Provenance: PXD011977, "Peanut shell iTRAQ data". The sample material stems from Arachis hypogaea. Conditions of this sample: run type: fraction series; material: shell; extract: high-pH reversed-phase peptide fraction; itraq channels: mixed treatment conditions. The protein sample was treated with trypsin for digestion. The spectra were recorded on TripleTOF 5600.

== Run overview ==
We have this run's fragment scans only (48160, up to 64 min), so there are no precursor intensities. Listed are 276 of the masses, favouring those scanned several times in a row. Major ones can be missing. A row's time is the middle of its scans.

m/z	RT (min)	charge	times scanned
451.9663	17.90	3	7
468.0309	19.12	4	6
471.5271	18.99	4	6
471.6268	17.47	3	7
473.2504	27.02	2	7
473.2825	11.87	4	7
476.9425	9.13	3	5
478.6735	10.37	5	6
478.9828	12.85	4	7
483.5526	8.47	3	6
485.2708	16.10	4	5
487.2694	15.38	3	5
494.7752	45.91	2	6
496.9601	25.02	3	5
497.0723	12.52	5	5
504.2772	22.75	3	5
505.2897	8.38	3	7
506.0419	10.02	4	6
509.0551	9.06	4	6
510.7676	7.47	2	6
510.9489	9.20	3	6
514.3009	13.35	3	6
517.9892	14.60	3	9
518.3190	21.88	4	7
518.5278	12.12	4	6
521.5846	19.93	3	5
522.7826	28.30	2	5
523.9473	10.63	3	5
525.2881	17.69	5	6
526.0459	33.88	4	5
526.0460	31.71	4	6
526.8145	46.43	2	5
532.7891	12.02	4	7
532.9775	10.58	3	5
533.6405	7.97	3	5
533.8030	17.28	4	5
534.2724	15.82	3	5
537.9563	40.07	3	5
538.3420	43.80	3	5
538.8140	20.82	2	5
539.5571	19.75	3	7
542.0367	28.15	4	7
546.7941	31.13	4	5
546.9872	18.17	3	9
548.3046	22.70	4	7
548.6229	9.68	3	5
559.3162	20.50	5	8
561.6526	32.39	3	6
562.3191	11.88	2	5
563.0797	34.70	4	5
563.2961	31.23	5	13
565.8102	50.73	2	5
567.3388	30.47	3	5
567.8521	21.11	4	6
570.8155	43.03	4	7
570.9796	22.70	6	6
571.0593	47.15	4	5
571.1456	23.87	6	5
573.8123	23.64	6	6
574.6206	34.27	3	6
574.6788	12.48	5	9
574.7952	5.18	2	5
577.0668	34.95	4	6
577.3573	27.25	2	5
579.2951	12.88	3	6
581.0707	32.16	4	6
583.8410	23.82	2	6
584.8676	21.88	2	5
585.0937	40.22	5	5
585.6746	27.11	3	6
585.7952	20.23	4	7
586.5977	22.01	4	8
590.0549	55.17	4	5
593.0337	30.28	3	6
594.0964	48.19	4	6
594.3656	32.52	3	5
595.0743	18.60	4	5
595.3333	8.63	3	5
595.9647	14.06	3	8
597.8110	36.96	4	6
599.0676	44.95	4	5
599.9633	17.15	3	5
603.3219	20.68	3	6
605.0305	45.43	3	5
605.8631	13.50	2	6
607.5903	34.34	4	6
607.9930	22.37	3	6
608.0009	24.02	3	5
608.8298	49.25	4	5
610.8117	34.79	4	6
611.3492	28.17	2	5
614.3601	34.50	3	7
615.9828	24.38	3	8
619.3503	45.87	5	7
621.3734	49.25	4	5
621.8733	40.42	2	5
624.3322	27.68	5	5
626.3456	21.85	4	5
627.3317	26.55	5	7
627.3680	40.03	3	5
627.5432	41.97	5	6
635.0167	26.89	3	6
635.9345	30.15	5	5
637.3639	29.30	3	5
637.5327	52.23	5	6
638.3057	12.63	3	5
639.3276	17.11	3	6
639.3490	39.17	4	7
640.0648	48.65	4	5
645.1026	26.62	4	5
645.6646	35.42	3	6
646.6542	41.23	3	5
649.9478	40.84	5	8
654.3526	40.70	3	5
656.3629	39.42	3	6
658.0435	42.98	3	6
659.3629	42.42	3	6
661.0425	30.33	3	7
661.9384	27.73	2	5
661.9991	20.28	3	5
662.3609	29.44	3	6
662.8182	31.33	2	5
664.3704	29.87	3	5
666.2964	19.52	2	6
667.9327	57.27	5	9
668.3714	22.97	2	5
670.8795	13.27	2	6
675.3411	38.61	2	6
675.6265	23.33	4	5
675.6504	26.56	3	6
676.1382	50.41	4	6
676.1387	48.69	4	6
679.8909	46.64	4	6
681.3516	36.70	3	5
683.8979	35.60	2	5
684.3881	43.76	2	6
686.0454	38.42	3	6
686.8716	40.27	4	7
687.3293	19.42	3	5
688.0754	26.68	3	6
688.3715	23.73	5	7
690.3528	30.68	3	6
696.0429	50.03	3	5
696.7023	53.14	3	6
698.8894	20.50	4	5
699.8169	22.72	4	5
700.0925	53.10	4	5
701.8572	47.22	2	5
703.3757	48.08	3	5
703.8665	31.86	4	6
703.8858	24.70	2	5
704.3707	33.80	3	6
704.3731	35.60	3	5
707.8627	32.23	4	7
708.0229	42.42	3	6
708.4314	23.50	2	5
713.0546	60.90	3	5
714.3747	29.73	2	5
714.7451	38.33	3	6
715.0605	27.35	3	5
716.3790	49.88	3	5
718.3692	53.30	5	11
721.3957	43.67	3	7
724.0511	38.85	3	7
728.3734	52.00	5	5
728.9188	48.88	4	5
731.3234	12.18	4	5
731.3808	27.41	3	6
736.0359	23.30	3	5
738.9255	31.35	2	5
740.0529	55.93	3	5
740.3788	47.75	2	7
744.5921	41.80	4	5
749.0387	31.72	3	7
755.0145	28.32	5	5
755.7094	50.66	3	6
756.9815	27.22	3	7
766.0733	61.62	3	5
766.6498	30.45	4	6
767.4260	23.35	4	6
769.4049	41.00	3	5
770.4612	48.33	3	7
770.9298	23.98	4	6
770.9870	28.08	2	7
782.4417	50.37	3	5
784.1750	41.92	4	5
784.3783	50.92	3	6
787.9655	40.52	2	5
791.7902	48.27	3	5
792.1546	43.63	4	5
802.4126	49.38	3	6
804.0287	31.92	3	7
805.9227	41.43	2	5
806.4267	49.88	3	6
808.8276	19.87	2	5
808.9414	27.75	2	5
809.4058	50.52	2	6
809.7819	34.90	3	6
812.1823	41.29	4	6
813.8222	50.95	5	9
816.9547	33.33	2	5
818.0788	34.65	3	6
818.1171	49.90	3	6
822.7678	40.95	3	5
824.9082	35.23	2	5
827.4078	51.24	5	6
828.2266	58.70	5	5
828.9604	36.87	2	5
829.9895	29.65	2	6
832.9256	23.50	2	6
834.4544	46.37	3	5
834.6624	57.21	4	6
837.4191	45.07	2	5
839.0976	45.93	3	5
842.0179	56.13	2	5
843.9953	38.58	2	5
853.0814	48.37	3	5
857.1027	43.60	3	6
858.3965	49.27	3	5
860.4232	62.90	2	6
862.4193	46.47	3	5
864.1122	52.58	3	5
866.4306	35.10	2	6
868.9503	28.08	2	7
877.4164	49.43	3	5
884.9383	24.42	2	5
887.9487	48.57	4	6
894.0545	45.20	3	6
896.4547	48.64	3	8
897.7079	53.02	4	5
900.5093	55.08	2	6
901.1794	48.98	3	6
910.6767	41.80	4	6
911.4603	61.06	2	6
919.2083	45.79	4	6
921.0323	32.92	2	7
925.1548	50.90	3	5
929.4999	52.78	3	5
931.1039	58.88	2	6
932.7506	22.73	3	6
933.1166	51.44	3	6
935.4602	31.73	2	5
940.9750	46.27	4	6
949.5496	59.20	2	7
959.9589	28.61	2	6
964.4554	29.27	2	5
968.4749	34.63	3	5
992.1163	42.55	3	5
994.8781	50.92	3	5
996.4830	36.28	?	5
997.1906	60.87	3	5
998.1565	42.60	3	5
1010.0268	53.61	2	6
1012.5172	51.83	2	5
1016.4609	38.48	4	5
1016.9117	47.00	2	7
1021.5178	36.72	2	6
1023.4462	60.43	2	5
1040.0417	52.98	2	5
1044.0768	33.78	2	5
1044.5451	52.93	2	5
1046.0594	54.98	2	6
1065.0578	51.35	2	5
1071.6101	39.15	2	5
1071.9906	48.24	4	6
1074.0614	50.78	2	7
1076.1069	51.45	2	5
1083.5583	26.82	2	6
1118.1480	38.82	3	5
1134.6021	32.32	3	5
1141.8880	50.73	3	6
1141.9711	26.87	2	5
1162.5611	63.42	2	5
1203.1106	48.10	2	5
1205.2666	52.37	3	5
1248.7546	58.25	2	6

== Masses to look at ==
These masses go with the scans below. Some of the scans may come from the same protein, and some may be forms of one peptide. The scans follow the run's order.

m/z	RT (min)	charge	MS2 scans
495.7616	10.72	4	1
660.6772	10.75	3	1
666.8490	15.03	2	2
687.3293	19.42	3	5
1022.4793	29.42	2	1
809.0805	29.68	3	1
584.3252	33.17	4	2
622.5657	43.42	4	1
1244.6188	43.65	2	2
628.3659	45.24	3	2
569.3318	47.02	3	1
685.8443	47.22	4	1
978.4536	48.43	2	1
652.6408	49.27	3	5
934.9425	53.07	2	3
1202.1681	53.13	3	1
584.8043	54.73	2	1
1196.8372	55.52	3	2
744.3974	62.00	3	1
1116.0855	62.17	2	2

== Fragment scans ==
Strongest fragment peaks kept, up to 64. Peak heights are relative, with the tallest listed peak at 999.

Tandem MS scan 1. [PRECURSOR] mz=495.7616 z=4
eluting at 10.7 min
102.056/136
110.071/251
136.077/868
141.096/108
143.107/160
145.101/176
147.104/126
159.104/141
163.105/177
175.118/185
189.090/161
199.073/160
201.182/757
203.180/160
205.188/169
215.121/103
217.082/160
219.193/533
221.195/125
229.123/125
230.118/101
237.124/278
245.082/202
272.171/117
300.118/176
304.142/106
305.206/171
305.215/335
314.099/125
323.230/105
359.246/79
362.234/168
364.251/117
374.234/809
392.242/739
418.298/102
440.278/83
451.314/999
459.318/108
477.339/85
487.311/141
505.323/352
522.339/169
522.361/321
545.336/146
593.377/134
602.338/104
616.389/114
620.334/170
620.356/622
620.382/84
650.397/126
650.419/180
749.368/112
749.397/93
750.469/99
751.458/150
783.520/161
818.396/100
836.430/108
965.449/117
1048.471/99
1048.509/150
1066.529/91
Potential peptides:
1) (+304.21)-SIDESETYTGAAK(+304.21) - 99%
From: Uncharacterized protein (Ahy_B02g060558, A0A445AIP1)
Marked peaks: 451.314 -> y1, 522.361 -> y2, 650.419 -> y4, 751.458 -> y5, 392.242 -> b1, 505.323 -> b2, 620.356 -> b3, 749.397 -> b4, 836.430 -> b5, 1066.529 -> b7, 487.311 -> b2-H2O, 602.338 -> b3-H2O, 1048.509 -> b7-H2O, 364.251 -> a1, 477.339 -> a2, 102.056 -> immonium E, 136.077 -> immonium Y, 305.215 -> tag ion

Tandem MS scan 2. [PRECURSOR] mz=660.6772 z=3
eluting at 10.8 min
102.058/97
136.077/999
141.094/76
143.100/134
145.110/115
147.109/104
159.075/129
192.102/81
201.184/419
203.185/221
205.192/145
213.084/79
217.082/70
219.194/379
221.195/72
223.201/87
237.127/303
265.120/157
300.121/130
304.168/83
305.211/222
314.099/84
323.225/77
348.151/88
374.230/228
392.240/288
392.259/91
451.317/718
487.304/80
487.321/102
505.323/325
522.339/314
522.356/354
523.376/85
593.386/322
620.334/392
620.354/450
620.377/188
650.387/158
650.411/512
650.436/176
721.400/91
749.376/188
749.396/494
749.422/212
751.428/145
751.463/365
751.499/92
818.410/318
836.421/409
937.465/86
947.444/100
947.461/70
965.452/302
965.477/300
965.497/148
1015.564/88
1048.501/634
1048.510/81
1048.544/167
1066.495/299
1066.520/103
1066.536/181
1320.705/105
Same neutral mass as scan 1, in a different charge state and at about the same time. Shared peaks include scan 1's b3, b4, b5, b7, y1, y2, y4 and y5.
Potential peptides:
1) (+304.21)-SIDESETYTGAAK(+304.21) - 99%
From: Uncharacterized protein (Ahy_B02g060558, A0A445AIP1)
Marked peaks: 451.317 -> y1, 522.356 -> y2, 593.386 -> y3, 650.411 -> y4, 751.463 -> y5, 1015.564 -> y7, 392.240 -> b1, 505.323 -> b2, 620.354 -> b3, 749.396 -> b4, 836.421 -> b5, 965.477 -> b6, 1066.520 -> b7, 487.321 -> b2-H2O, 818.410 -> b5-H2O, 947.461 -> b6-H2O, 1048.510 -> b7-H2O, 721.400 -> a4, 159.075 -> int. TG, 217.082 -> int. ES, 136.077 -> immonium Y, 305.211 -> tag ion

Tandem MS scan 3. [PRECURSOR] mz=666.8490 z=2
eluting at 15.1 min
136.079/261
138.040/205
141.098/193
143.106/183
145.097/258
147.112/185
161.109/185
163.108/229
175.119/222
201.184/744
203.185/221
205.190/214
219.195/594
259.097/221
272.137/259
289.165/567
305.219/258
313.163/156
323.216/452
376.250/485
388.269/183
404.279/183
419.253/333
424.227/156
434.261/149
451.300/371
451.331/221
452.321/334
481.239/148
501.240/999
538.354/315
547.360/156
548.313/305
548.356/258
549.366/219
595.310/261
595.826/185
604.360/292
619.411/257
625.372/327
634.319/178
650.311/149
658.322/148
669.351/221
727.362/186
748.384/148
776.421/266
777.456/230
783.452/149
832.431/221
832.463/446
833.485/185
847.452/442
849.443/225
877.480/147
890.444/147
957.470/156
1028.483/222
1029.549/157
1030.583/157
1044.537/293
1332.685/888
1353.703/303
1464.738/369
Potential peptides:
1) (+304.21)-ALDIDPDNR - 98%
From: peptidylprolyl isomerase (Ahy_A04g019835, A0A445DGU8)
Marked peaks: 175.119 -> y1, 289.165 -> y2, 501.240 -> y4, 957.470 -> y8, 376.250 -> b1, 604.360 -> b3, 832.463 -> b5, 1044.537 -> b7, 272.137 -> y2-NH3

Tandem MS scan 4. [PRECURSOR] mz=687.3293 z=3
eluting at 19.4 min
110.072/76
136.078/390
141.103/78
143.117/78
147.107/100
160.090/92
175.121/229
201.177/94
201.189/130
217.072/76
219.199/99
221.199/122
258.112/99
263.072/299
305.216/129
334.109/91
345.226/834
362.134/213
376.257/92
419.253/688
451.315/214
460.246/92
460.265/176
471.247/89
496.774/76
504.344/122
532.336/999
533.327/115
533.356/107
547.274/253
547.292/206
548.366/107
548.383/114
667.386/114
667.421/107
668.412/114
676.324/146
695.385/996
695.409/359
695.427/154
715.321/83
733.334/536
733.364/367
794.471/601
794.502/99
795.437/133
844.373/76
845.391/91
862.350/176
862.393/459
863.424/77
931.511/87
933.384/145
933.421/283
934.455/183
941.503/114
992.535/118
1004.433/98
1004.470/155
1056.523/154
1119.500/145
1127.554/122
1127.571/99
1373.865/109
Potential peptides:
1) (+304.21)-NLYVM(+15.99)DAAEGESN(+0.98)GLR - 99%
From: Dipeptidylpeptidase IV N-terminal domain-containing protein (Ahy_A08g038268, A0A445BT13)
Marked peaks: 175.121 -> y1, 345.226 -> y3, 460.246 -> y4, 547.292 -> y5, 676.324 -> y6, 733.334 -> y7, 862.393 -> y8, 933.421 -> y9, 1004.470 -> y10, 1119.500 -> y11, 419.253 -> b1, 532.336 -> b2, 695.409 -> b3, 794.471 -> b4, 941.503 -> b5, 1056.523 -> b6, 1127.571 -> b7, 844.373 -> y8-H2O, 992.535 -> b6-CH4SO, 504.344 -> a2, 667.421 -> a3, 263.072 -> int. M(+15.99)D, 334.109 -> int. M(+15.99)DA, 136.078 -> immonium Y

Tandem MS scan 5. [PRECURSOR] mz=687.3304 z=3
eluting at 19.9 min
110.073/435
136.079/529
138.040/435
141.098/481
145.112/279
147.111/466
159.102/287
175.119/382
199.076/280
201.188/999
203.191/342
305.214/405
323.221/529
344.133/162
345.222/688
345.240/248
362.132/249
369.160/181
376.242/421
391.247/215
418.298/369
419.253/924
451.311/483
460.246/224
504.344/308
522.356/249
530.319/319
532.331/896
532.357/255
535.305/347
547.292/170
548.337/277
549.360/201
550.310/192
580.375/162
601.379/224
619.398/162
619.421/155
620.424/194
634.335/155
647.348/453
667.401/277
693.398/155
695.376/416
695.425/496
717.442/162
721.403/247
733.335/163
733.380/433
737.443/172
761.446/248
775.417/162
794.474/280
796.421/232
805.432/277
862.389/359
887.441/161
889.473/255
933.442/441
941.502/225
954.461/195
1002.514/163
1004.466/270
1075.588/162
Same precursor as scan 4 and at about the same time. Recurring here: scan 4's y1, y3, y4, y5, y7, y8, y9 and y10.
Potential peptides:
1) (+304.21)-NLYVM(+15.99)DAAEGESN(+0.98)GLR - 98%
From: Dipeptidylpeptidase IV N-terminal domain-containing protein (Ahy_A08g038268, A0A445BT13)
Marked peaks: 175.119 -> y1, 345.222 -> y3, 460.246 -> y4, 547.292 -> y5, 733.335 -> y7, 862.389 -> y8, 933.442 -> y9, 1004.466 -> y10, 419.253 -> b1, 532.331 -> b2, 794.474 -> b4, 941.502 -> b5, 504.344 -> a2, 667.401 -> a3, 305.214 -> tag ion

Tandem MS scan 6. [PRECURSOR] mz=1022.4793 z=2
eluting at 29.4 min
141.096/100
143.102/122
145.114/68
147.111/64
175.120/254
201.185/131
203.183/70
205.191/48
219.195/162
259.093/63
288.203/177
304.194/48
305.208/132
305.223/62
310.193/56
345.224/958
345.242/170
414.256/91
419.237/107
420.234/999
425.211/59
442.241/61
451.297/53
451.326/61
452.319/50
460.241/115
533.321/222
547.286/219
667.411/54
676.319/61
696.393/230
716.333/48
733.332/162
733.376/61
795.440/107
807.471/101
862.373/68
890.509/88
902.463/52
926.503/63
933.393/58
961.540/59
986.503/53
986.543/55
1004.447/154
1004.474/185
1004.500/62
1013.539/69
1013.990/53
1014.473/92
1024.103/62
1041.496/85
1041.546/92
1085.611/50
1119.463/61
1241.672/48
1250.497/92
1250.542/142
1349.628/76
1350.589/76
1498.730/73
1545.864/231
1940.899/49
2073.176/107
Potential peptides:
1) (+304.21)-N(+0.98)LYVMDAAEGESNGLR - 70%
2) (+304.21)-NLYVMDAAEGESN(+0.98)GLR - 25%
Same sequence; the site is what is uncertain.
From: Dipeptidylpeptidase IV N-terminal domain-containing protein (Ahy_A08g038268, A0A445BT13)
Marked peaks (top candidate): 175.120 -> y1, 288.203 -> y2, 345.224 -> y3, 420.234 -> b1, 533.321 -> b2, 696.393 -> b3, 795.440 -> b4, 926.503 -> b5, 1498.730 -> b11, 442.241 -> y4-NH3, 1013.990 -> precursor-NH3^2+

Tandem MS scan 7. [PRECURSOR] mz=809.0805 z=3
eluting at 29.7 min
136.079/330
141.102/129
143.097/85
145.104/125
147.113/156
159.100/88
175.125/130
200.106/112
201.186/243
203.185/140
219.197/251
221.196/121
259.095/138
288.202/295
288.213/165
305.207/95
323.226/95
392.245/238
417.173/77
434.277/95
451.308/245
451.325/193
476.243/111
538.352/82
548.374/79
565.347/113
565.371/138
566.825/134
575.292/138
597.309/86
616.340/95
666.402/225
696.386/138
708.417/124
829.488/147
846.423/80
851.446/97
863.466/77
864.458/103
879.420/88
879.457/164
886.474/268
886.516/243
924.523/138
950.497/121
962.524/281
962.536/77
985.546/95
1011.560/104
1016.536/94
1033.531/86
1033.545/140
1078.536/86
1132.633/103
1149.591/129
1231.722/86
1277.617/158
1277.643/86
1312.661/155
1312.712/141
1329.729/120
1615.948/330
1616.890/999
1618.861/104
Potential peptides:
1) (+304.21)-SPFGDAAQAAGYVGYTGGK(+304.21) - 99%
From: PPM-type phosphatase domain-containing protein (Ahy_B10g101279, A0A444WZ94)
Marked peaks: 451.325 -> y1, 565.371 -> y3, 666.402 -> y4, 829.488 -> y5, 886.516 -> y6, 985.546 -> y7, 597.309 -> y16^3+, 392.245 -> b1, 879.457 -> b6, 950.497 -> b7, 1078.536 -> b8, 1149.591 -> b9, 1277.643 -> b11, 1329.729 -> y11-H2O, 136.079 -> immonium Y

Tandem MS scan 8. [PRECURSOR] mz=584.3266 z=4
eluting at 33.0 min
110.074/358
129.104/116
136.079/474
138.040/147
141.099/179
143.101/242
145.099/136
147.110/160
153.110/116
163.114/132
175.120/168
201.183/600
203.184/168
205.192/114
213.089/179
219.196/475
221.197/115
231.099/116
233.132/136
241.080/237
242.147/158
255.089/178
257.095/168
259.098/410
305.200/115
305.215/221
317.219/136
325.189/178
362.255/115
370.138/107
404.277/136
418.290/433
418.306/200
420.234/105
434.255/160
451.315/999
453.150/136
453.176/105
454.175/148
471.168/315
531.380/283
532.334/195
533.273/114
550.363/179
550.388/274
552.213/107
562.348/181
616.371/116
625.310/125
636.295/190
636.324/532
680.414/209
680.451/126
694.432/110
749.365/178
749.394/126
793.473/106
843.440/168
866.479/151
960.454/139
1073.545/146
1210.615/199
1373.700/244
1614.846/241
Potential peptides:
1) (+304.21)-ESDIPNLHYLQAVVK(+304.21) - 99%
From: Beta-amyrin 24-hydroxylase CYP93E4 (Ahy_Scaffold2g107625, A0A088LHH3)
Marked peaks: 451.315 -> y1, 550.388 -> y2, 793.473 -> y11^2+, 434.255 -> b1, 636.324 -> b3, 749.394 -> b4, 1210.615 -> b8, 1373.700 -> b9, 1614.846 -> b11, 843.440 -> b12^2+, 325.189 -> int. IPN, 625.310 -> int. PNLHY, 305.215 -> tag ion

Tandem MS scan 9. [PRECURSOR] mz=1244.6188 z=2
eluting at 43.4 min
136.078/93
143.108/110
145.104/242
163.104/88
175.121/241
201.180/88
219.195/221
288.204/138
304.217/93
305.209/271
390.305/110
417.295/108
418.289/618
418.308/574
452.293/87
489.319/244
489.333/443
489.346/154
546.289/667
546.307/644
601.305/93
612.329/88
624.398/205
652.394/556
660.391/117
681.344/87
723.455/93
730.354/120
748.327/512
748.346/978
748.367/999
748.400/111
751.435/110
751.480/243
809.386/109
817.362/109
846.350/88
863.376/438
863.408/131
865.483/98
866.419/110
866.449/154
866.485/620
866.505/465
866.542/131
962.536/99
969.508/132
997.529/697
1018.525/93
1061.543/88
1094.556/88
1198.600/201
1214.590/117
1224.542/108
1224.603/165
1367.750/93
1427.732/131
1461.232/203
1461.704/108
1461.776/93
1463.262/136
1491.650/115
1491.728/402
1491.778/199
Potential peptides:
1) (+304.21)-IAYVDMPGIYVVN(+0.98)SDGSNLR - 98%
From: Dipeptidylpeptidase IV N-terminal domain-containing protein (Ahy_A08g038268, A0A445BT13)
Marked peaks: 175.121 -> y1, 288.204 -> y2, 546.307 -> y5, 748.367 -> y7, 863.376 -> y8, 1061.543 -> y10, 1224.603 -> y11, 1491.728 -> y14, 418.289 -> b1, 489.333 -> b2, 652.394 -> b3, 751.480 -> b4, 866.485 -> b5, 997.529 -> b6, 1427.732 -> b10, 730.354 -> y7-H2O, 846.350 -> y8-NH3, 390.305 -> a1, 624.398 -> a3, 136.078 -> immonium Y

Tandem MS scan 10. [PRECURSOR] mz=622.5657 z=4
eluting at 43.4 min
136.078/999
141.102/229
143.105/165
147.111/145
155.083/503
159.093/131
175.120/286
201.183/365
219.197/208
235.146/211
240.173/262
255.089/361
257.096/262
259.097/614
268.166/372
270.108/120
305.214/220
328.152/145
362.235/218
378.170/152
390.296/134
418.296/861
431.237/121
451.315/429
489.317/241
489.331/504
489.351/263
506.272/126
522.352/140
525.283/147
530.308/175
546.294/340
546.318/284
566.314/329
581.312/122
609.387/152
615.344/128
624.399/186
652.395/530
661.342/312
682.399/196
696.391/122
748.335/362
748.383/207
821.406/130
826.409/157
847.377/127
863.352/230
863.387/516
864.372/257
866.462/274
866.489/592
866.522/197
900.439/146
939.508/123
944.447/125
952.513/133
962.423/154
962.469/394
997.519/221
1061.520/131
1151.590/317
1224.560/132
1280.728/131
Against scan 9, the neutral mass is about 0.99 Da lighter. The peaks in common include that scan's b1, b2, b3, b5, b6, y1 and y5.
Potential peptides:
1) (+304.21)-IAYVDMPGIYVVNSDGSNLR - 90%
From: Dipeptidylpeptidase IV N-terminal domain-containing protein (Ahy_A08g038268, A0A445BT13)
Marked peaks: 175.120 -> y1, 546.294 -> y5, 418.296 -> b1, 489.331 -> b2, 652.395 -> b3, 866.489 -> b5, 997.519 -> b6, 1151.590 -> b8, 944.447 -> y9-NH3, 390.296 -> a1, 624.399 -> a3, 268.166 -> int. PGI, 136.078 -> immonium Y, 305.214 -> tag ion

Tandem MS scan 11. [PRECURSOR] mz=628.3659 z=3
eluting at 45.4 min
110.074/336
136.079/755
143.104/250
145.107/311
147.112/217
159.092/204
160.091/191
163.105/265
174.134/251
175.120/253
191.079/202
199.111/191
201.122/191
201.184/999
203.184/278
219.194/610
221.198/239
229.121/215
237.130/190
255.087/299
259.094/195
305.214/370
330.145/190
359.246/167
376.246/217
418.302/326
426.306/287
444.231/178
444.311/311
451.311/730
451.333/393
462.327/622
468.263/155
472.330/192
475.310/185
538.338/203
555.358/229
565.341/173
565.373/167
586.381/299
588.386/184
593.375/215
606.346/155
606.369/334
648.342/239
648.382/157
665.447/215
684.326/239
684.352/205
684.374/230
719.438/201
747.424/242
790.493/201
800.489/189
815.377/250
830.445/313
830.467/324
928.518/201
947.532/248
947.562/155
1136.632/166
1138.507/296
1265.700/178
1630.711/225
Potential peptides:
1) (+304.21)-LDDVTVIVSSVK(+304.21) - 25%
From: PPM-type phosphatase domain-containing protein (Ahy_B10g101279, A0A444WZ94), if the peptide is right
Marked peaks: 451.311 -> y1, 418.302 -> b1, 648.342 -> b3, 747.424 -> b4, 947.532 -> b6, 830.467 -> b5-H2O, 305.214 -> tag ion

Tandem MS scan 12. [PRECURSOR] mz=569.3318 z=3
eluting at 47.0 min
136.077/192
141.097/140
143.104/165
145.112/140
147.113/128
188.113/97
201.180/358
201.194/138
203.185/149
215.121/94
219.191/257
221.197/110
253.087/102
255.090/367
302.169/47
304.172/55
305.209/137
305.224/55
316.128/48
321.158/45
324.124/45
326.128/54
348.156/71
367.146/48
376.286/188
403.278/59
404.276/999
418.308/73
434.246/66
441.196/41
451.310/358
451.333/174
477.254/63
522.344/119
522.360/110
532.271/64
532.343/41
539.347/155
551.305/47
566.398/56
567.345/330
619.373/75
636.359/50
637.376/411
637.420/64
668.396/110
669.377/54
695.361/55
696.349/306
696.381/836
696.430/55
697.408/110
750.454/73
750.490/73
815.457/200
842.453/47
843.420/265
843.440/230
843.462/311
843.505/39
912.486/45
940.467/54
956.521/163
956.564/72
Potential peptides:
1) (+304.21)-VYEFLLDAK(+304.21) - 99%
From: Glutathione S-transferase (Ahy_A03g014721, A0A445DYQ9)
Marked peaks: 451.310 -> y1, 522.360 -> y2, 637.376 -> y3, 750.454 -> y4, 404.276 -> b1, 567.345 -> b2, 696.381 -> b3, 843.462 -> b4, 956.521 -> b5, 619.373 -> y3-H2O, 376.286 -> a1, 539.347 -> a2, 668.396 -> a3, 815.457 -> a4, 136.077 -> immonium Y, 305.209 -> tag ion

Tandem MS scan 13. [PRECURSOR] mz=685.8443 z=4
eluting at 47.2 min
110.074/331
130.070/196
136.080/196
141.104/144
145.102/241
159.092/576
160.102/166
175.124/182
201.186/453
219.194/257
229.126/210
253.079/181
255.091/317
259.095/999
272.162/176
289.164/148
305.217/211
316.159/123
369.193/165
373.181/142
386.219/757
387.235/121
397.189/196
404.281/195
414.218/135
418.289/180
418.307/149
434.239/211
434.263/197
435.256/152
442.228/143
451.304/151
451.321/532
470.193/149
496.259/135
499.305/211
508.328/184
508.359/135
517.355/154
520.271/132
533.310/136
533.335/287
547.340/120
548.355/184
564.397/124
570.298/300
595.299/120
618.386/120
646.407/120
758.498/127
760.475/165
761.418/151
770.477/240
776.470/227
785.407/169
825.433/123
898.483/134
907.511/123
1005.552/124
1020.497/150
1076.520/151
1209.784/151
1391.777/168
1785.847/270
Potential peptides: unknown

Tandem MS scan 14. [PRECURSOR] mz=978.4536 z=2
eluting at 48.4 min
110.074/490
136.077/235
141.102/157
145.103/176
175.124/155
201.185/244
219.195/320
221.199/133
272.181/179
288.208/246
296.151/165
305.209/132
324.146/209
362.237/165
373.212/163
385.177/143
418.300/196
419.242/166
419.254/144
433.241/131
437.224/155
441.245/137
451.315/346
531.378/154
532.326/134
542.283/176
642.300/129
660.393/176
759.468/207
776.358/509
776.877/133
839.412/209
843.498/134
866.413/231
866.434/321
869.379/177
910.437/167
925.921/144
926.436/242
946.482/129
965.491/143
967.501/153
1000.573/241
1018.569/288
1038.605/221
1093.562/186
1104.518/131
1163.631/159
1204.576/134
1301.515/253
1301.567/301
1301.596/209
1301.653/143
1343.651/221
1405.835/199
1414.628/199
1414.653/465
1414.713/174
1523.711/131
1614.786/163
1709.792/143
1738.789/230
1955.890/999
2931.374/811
Potential peptides:
1) (+304.21)-GGPYC(+57.02)AFEDLHWLS - 99%
From: Dipeptidylpeptidase IV N-terminal domain-containing protein (Ahy_A08g038268, A0A445BT13)
Marked peaks: 542.283 -> y4, 362.237 -> b1, 419.254 -> b2, 839.412 -> b5, 910.437 -> b6, 1301.567 -> b9, 1414.653 -> b10, 776.358 -> b11^2+, 110.074 -> immonium H, 136.077 -> immonium Y

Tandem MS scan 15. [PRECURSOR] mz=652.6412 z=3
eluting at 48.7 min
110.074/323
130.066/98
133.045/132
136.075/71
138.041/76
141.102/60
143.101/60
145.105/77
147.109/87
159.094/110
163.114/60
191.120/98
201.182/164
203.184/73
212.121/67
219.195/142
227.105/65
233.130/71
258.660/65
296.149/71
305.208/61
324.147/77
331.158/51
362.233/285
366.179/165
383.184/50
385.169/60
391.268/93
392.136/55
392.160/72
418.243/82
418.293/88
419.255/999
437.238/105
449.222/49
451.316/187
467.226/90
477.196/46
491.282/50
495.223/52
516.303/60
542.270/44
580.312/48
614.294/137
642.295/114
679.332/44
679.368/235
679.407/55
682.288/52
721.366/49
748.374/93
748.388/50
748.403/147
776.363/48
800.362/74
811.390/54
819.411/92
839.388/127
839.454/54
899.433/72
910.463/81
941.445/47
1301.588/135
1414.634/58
Same neutral mass as scan 14, in a different charge state and at about the same time. The peaks in common include that scan's b1, b2, b9, b10, b11^2+ and y4.
Potential peptides:
1) (+304.21)-GGPYC(+57.02)AFEDLHWLS - 99%
From: Dipeptidylpeptidase IV N-terminal domain-containing protein (Ahy_A08g038268, A0A445BT13)
Marked peaks: 542.270 -> y4, 899.433 -> y7, 362.233 -> b1, 419.255 -> b2, 516.303 -> b3, 679.368 -> b4, 839.388 -> b5, 1301.588 -> b9, 1414.634 -> b10, 776.363 -> b11^2+, 366.179 -> int. DLH, 110.074 -> immonium H, 136.075 -> immonium Y, 159.094 -> immonium W

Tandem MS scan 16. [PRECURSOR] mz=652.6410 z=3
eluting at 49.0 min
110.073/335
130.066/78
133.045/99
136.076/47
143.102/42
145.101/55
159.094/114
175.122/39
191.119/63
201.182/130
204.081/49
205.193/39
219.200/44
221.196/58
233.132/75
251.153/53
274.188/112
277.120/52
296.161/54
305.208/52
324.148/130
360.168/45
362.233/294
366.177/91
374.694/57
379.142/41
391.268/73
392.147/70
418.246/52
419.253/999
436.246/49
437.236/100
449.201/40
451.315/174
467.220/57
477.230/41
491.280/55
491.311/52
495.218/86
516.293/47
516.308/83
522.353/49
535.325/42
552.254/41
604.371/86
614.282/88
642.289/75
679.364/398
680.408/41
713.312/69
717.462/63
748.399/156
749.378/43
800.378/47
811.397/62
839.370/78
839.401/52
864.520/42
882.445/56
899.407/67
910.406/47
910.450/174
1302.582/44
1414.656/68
The same precursor as scan 15 and at about the same time. The peaks in common include that scan's b1, b2, b3, b4, b5 and b10.
Potential peptides:
1) (+304.21)-GGPYC(+57.02)AFEDLHWLS - 98%
From: Dipeptidylpeptidase IV N-terminal domain-containing protein (Ahy_A08g038268, A0A445BT13)
Marked peaks: 362.233 -> b1, 419.253 -> b2, 516.308 -> b3, 679.364 -> b4, 839.401 -> b5, 910.450 -> b6, 1414.656 -> b10, 882.445 -> a6, 366.177 -> int. DLH, 379.142 -> int. C(+57.02)AF, 392.147 -> int. FED, 495.218 -> int. EDLH, 552.254 -> int. DLHW, 110.073 -> immonium H, 136.076 -> immonium Y, 159.094 -> immonium W

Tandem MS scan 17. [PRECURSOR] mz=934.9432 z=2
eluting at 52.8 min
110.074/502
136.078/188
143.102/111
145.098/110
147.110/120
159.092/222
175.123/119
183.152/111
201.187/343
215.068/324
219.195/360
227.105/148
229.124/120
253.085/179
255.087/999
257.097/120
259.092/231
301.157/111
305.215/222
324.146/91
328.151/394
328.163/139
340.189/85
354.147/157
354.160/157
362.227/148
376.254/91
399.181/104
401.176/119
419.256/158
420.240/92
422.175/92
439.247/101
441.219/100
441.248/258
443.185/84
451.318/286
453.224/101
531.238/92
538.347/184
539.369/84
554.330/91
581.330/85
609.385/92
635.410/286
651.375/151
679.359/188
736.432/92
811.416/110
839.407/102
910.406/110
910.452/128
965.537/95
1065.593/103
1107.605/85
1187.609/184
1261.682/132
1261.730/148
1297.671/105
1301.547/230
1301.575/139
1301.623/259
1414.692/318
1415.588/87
Against scan 14, this peptide measures about 87.02 Da lighter. Recurring here: that scan's b1, b2, b5, b6 and b9.
Potential peptides:
1) (+304.21)-GGPYC(+57.02)AFEDLHWL - 60%
From: Dipeptidylpeptidase IV N-terminal domain-containing protein (Ahy_A08g038268, A0A445BT13), if the peptide is right
Marked peaks: 362.227 -> b1, 419.256 -> b2, 679.359 -> b4, 839.407 -> b5, 910.452 -> b6, 1301.575 -> b9, 651.375 -> a4, 110.074 -> immonium H, 136.078 -> immonium Y, 159.092 -> immonium W, 305.215 -> tag ion

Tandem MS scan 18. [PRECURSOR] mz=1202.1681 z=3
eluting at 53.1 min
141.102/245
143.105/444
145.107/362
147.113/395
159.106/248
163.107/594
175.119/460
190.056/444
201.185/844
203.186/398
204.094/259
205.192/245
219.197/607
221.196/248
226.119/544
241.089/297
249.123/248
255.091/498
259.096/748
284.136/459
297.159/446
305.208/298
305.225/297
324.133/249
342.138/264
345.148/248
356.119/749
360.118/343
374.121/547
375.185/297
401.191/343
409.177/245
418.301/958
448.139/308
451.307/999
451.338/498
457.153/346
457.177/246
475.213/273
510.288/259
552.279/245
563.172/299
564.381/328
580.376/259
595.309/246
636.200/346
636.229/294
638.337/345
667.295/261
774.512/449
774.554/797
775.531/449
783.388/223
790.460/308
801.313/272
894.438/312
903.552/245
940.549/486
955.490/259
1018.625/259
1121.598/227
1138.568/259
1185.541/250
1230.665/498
Potential peptides:
1) (+42.01)-M(+15.99)EEDFDMPQAEEMNEDFDLPDEDPILK(+304.21) - 60%
From: peptidylprolyl isomerase (Ahy_A04g019835, A0A445DGU8), if the peptide is right
Marked peaks: 774.554 -> y4, 1018.625 -> y6, 1230.665 -> y8, 190.056 -> b1, 448.139 -> b3, 563.172 -> b4

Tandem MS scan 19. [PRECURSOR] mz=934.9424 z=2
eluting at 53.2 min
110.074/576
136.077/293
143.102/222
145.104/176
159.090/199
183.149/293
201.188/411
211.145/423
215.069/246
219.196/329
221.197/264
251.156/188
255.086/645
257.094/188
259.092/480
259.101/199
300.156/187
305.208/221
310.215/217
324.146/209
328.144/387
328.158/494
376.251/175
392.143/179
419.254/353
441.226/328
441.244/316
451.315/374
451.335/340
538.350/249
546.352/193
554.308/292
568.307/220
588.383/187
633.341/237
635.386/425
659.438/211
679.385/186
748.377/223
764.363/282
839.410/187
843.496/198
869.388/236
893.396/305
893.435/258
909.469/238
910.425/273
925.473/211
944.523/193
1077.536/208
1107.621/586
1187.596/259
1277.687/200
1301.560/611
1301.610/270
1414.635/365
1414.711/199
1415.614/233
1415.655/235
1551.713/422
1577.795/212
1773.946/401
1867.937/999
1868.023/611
Compared with scan 14, the neutral mass is about 87.02 Da lighter. Recurring here: that scan's b2, b5, b6, b9 and b10.
Potential peptides:
1) (+304.21)-GGPYC(+57.02)AFEDLHWL - 98%
From: Dipeptidylpeptidase IV N-terminal domain-containing protein (Ahy_A08g038268, A0A445BT13)
Marked peaks: 419.254 -> b2, 679.385 -> b4, 839.410 -> b5, 910.425 -> b6, 1301.560 -> b9, 1414.635 -> b10, 1551.713 -> b11, 869.388 -> b12^2+, 136.077 -> immonium Y, 159.090 -> immonium W, 305.208 -> tag ion

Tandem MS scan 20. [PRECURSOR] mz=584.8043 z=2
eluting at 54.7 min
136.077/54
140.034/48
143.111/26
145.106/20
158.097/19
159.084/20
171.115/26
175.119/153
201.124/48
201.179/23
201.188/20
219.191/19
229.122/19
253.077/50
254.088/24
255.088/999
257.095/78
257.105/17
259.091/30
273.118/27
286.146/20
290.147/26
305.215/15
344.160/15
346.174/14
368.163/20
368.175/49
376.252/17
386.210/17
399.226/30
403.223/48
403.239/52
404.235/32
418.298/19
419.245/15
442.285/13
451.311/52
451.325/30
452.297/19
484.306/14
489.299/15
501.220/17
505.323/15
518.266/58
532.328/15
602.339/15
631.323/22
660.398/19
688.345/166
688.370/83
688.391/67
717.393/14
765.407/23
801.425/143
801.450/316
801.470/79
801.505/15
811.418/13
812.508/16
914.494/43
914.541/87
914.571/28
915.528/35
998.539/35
Potential peptides: no peptide assigned

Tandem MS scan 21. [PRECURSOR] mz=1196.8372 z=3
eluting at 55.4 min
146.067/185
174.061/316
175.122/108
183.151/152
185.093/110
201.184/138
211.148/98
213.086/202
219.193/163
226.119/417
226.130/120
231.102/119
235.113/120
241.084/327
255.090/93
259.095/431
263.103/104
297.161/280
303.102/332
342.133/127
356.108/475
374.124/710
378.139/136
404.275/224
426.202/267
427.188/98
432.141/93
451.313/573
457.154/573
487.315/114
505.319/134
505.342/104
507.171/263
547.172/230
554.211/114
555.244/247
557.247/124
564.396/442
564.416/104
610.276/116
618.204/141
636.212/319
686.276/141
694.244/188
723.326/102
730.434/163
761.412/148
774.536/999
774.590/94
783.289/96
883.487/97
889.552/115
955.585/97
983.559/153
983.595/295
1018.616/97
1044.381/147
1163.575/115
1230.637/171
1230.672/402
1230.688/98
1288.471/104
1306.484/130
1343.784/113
Potential peptides:
1) (+42.01)-MEEDFDMPQAEEMNEDFDLPDEDPILK(+304.21) - 90%
From: peptidylprolyl isomerase (Ahy_A04g019835, A0A445DGU8)
Marked peaks: 451.313 -> y1, 564.396 -> y2, 774.536 -> y4, 889.552 -> y5, 1018.616 -> y6, 1230.688 -> y8, 1343.784 -> y9, 174.061 -> b1, 303.102 -> b2, 432.141 -> b3, 547.172 -> b4, 694.244 -> b5, 342.133 -> int. PDE, 426.202 -> int. PQAE, 457.154 -> int. PDED, 507.171 -> int. EDFD, 554.211 -> int. PDEDP, 555.244 -> int. PQAEE

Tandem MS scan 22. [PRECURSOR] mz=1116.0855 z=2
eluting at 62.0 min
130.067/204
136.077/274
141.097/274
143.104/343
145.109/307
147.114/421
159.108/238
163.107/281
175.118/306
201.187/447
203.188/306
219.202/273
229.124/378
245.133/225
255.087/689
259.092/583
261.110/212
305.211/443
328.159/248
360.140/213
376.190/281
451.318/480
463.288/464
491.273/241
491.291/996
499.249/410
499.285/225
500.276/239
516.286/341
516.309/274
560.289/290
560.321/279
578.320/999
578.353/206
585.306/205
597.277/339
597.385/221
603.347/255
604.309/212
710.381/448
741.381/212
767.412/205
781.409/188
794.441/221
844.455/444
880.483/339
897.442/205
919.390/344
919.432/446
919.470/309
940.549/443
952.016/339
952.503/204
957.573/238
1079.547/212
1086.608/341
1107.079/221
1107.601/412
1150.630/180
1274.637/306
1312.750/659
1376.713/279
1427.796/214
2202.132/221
Potential peptides:
1) (+304.21)-WSPEDILELLQSPPFR - 99%
From: Pru domain-containing protein (Ahy_B03g064552, A0A444ZZT1)
Marked peaks: 175.118 -> y1, 516.286 -> y4, 844.455 -> y7, 1086.608 -> y9, 1312.750 -> y11, 1427.796 -> y12, 491.291 -> b1, 578.320 -> b2, 919.432 -> b5, 1274.637 -> b8, 585.306 -> y5-H2O, 560.321 -> b2-H2O, 463.288 -> a1, 1107.079 -> precursor-H2O^2+, 1107.601 -> precursor-NH3^2+, 305.211 -> tag ion

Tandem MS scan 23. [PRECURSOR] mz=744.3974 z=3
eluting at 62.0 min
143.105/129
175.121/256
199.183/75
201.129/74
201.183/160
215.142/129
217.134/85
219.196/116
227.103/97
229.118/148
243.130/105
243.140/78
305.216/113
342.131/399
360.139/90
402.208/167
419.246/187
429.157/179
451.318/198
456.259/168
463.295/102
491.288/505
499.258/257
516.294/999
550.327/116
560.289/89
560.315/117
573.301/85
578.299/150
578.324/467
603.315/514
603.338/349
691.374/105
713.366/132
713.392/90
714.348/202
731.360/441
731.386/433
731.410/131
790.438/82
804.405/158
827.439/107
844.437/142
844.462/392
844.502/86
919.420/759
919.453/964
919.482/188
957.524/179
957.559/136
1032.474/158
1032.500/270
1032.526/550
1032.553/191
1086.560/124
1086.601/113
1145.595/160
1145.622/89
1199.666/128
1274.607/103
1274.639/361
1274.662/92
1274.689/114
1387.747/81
The same neutral mass as scan 22, in a different charge state and at about the same time. Recurring here: that scan's b1, b2, b5, b8, y1, y4, y7 and y9.
Potential peptides:
1) (+304.21)-WSPEDILELLQSPPFR - 99%
From: Pru domain-containing protein (Ahy_B03g064552, A0A444ZZT1)
Marked peaks: 175.121 -> y1, 419.246 -> y3, 516.294 -> y4, 603.315 -> y5, 731.386 -> y6, 844.462 -> y7, 957.559 -> y8, 1086.601 -> y9, 1199.666 -> y10, 827.439 -> y14^2+, 491.288 -> b1, 578.324 -> b2, 804.405 -> b4, 919.453 -> b5, 1032.526 -> b6, 1145.622 -> b7, 1274.662 -> b8, 1387.747 -> b9, 402.208 -> y3-NH3, 499.258 -> y4-NH3, 713.366 -> y6-H2O, 714.348 -> y6-NH3, 560.315 -> b2-H2O, 463.295 -> a1, 550.327 -> a2, 227.103 -> int. PE, 229.118 -> int. DI, 342.131 -> int. PED, 305.216 -> tag ion

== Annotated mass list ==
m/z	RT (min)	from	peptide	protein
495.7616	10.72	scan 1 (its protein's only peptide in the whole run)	(+304.21)-SIDESETYTGAAK(+304.21)	Uncharacterized protein (A0A445AIP1) (rests on one peptide)
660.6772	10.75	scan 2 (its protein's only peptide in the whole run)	(+304.21)-SIDESETYTGAAK(+304.21)	Uncharacterized protein (A0A445AIP1) (rests on one peptide)
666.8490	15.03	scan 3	(+304.21)-ALDIDPDNR	peptidylprolyl isomerase (A0A445DGU8)
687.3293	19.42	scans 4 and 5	(+304.21)-NLYVM(+15.99)DAAEGESN(+0.98)GLR	Dipeptidylpeptidase IV N-terminal domain-containing protein (A0A445BT13)
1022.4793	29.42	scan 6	(+304.21)-N(+0.98)LYVMDAAEGESNGLR (site uncertain)	Dipeptidylpeptidase IV N-terminal domain-containing protein (A0A445BT13)
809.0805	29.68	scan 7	(+304.21)-SPFGDAAQAAGYVGYTGGK(+304.21)	PPM-type phosphatase domain-containing protein (A0A444WZ94)
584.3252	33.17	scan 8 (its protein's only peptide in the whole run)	(+304.21)-ESDIPNLHYLQAVVK(+304.21)	Beta-amyrin 24-hydroxylase CYP93E4 (A0A088LHH3) (rests on one peptide)
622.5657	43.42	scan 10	(+304.21)-IAYVDMPGIYVVNSDGSNLR	Dipeptidylpeptidase IV N-terminal domain-containing protein (A0A445BT13)
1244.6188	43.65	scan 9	(+304.21)-IAYVDMPGIYVVN(+0.98)SDGSNLR	Dipeptidylpeptidase IV N-terminal domain-containing protein (A0A445BT13)
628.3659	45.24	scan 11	(+304.21)-LDDVTVIVSSVK(+304.21) (only a guess)	PPM-type phosphatase domain-containing protein (A0A444WZ94), if the peptide is right
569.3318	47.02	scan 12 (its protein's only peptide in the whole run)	(+304.21)-VYEFLLDAK(+304.21)	Glutathione S-transferase (A0A445DYQ9) (rests on one peptide)
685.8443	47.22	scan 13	unassigned	-
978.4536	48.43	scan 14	(+304.21)-GGPYC(+57.02)AFEDLHWLS	Dipeptidylpeptidase IV N-terminal domain-containing protein (A0A445BT13)
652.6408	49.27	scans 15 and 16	(+304.21)-GGPYC(+57.02)AFEDLHWLS	Dipeptidylpeptidase IV N-terminal domain-containing protein (A0A445BT13)
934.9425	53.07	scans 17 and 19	(+304.21)-GGPYC(+57.02)AFEDLHWL	Dipeptidylpeptidase IV N-terminal domain-containing protein (A0A445BT13)
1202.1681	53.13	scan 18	(+42.01)-M(+15.99)EEDFDMPQAEEMNEDFDLPDEDPILK(+304.21) (uncertain)	peptidylprolyl isomerase (A0A445DGU8), if the peptide is right
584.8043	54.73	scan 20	unassigned	-
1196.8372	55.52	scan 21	(+42.01)-MEEDFDMPQAEEMNEDFDLPDEDPILK(+304.21)	peptidylprolyl isomerase (A0A445DGU8)
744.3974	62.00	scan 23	(+304.21)-WSPEDILELLQSPPFR	Pru domain-containing protein (A0A444ZZT1)
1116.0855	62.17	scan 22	(+304.21)-WSPEDILELLQSPPFR	Pru domain-containing protein (A0A444ZZT1)

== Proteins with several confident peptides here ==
- Scans 3 and 21: 2 peptides of peptidylprolyl isomerase (Ahy_A04g019835, A0A445DGU8). These scans cover residues 1-27 and 506-514 of its 550 residues. Scan 18 may belong here too.
- Scans 4, 5, 6, 9, 10, 14, 15, 16 and 19: 4 peptides of Dipeptidylpeptidase IV N-terminal domain-containing protein (Ahy_A08g038268, A0A445BT13). These scans cover residues 420-439, 521-536 and 673-686 of its 703 residues. Scan 17 may belong here too.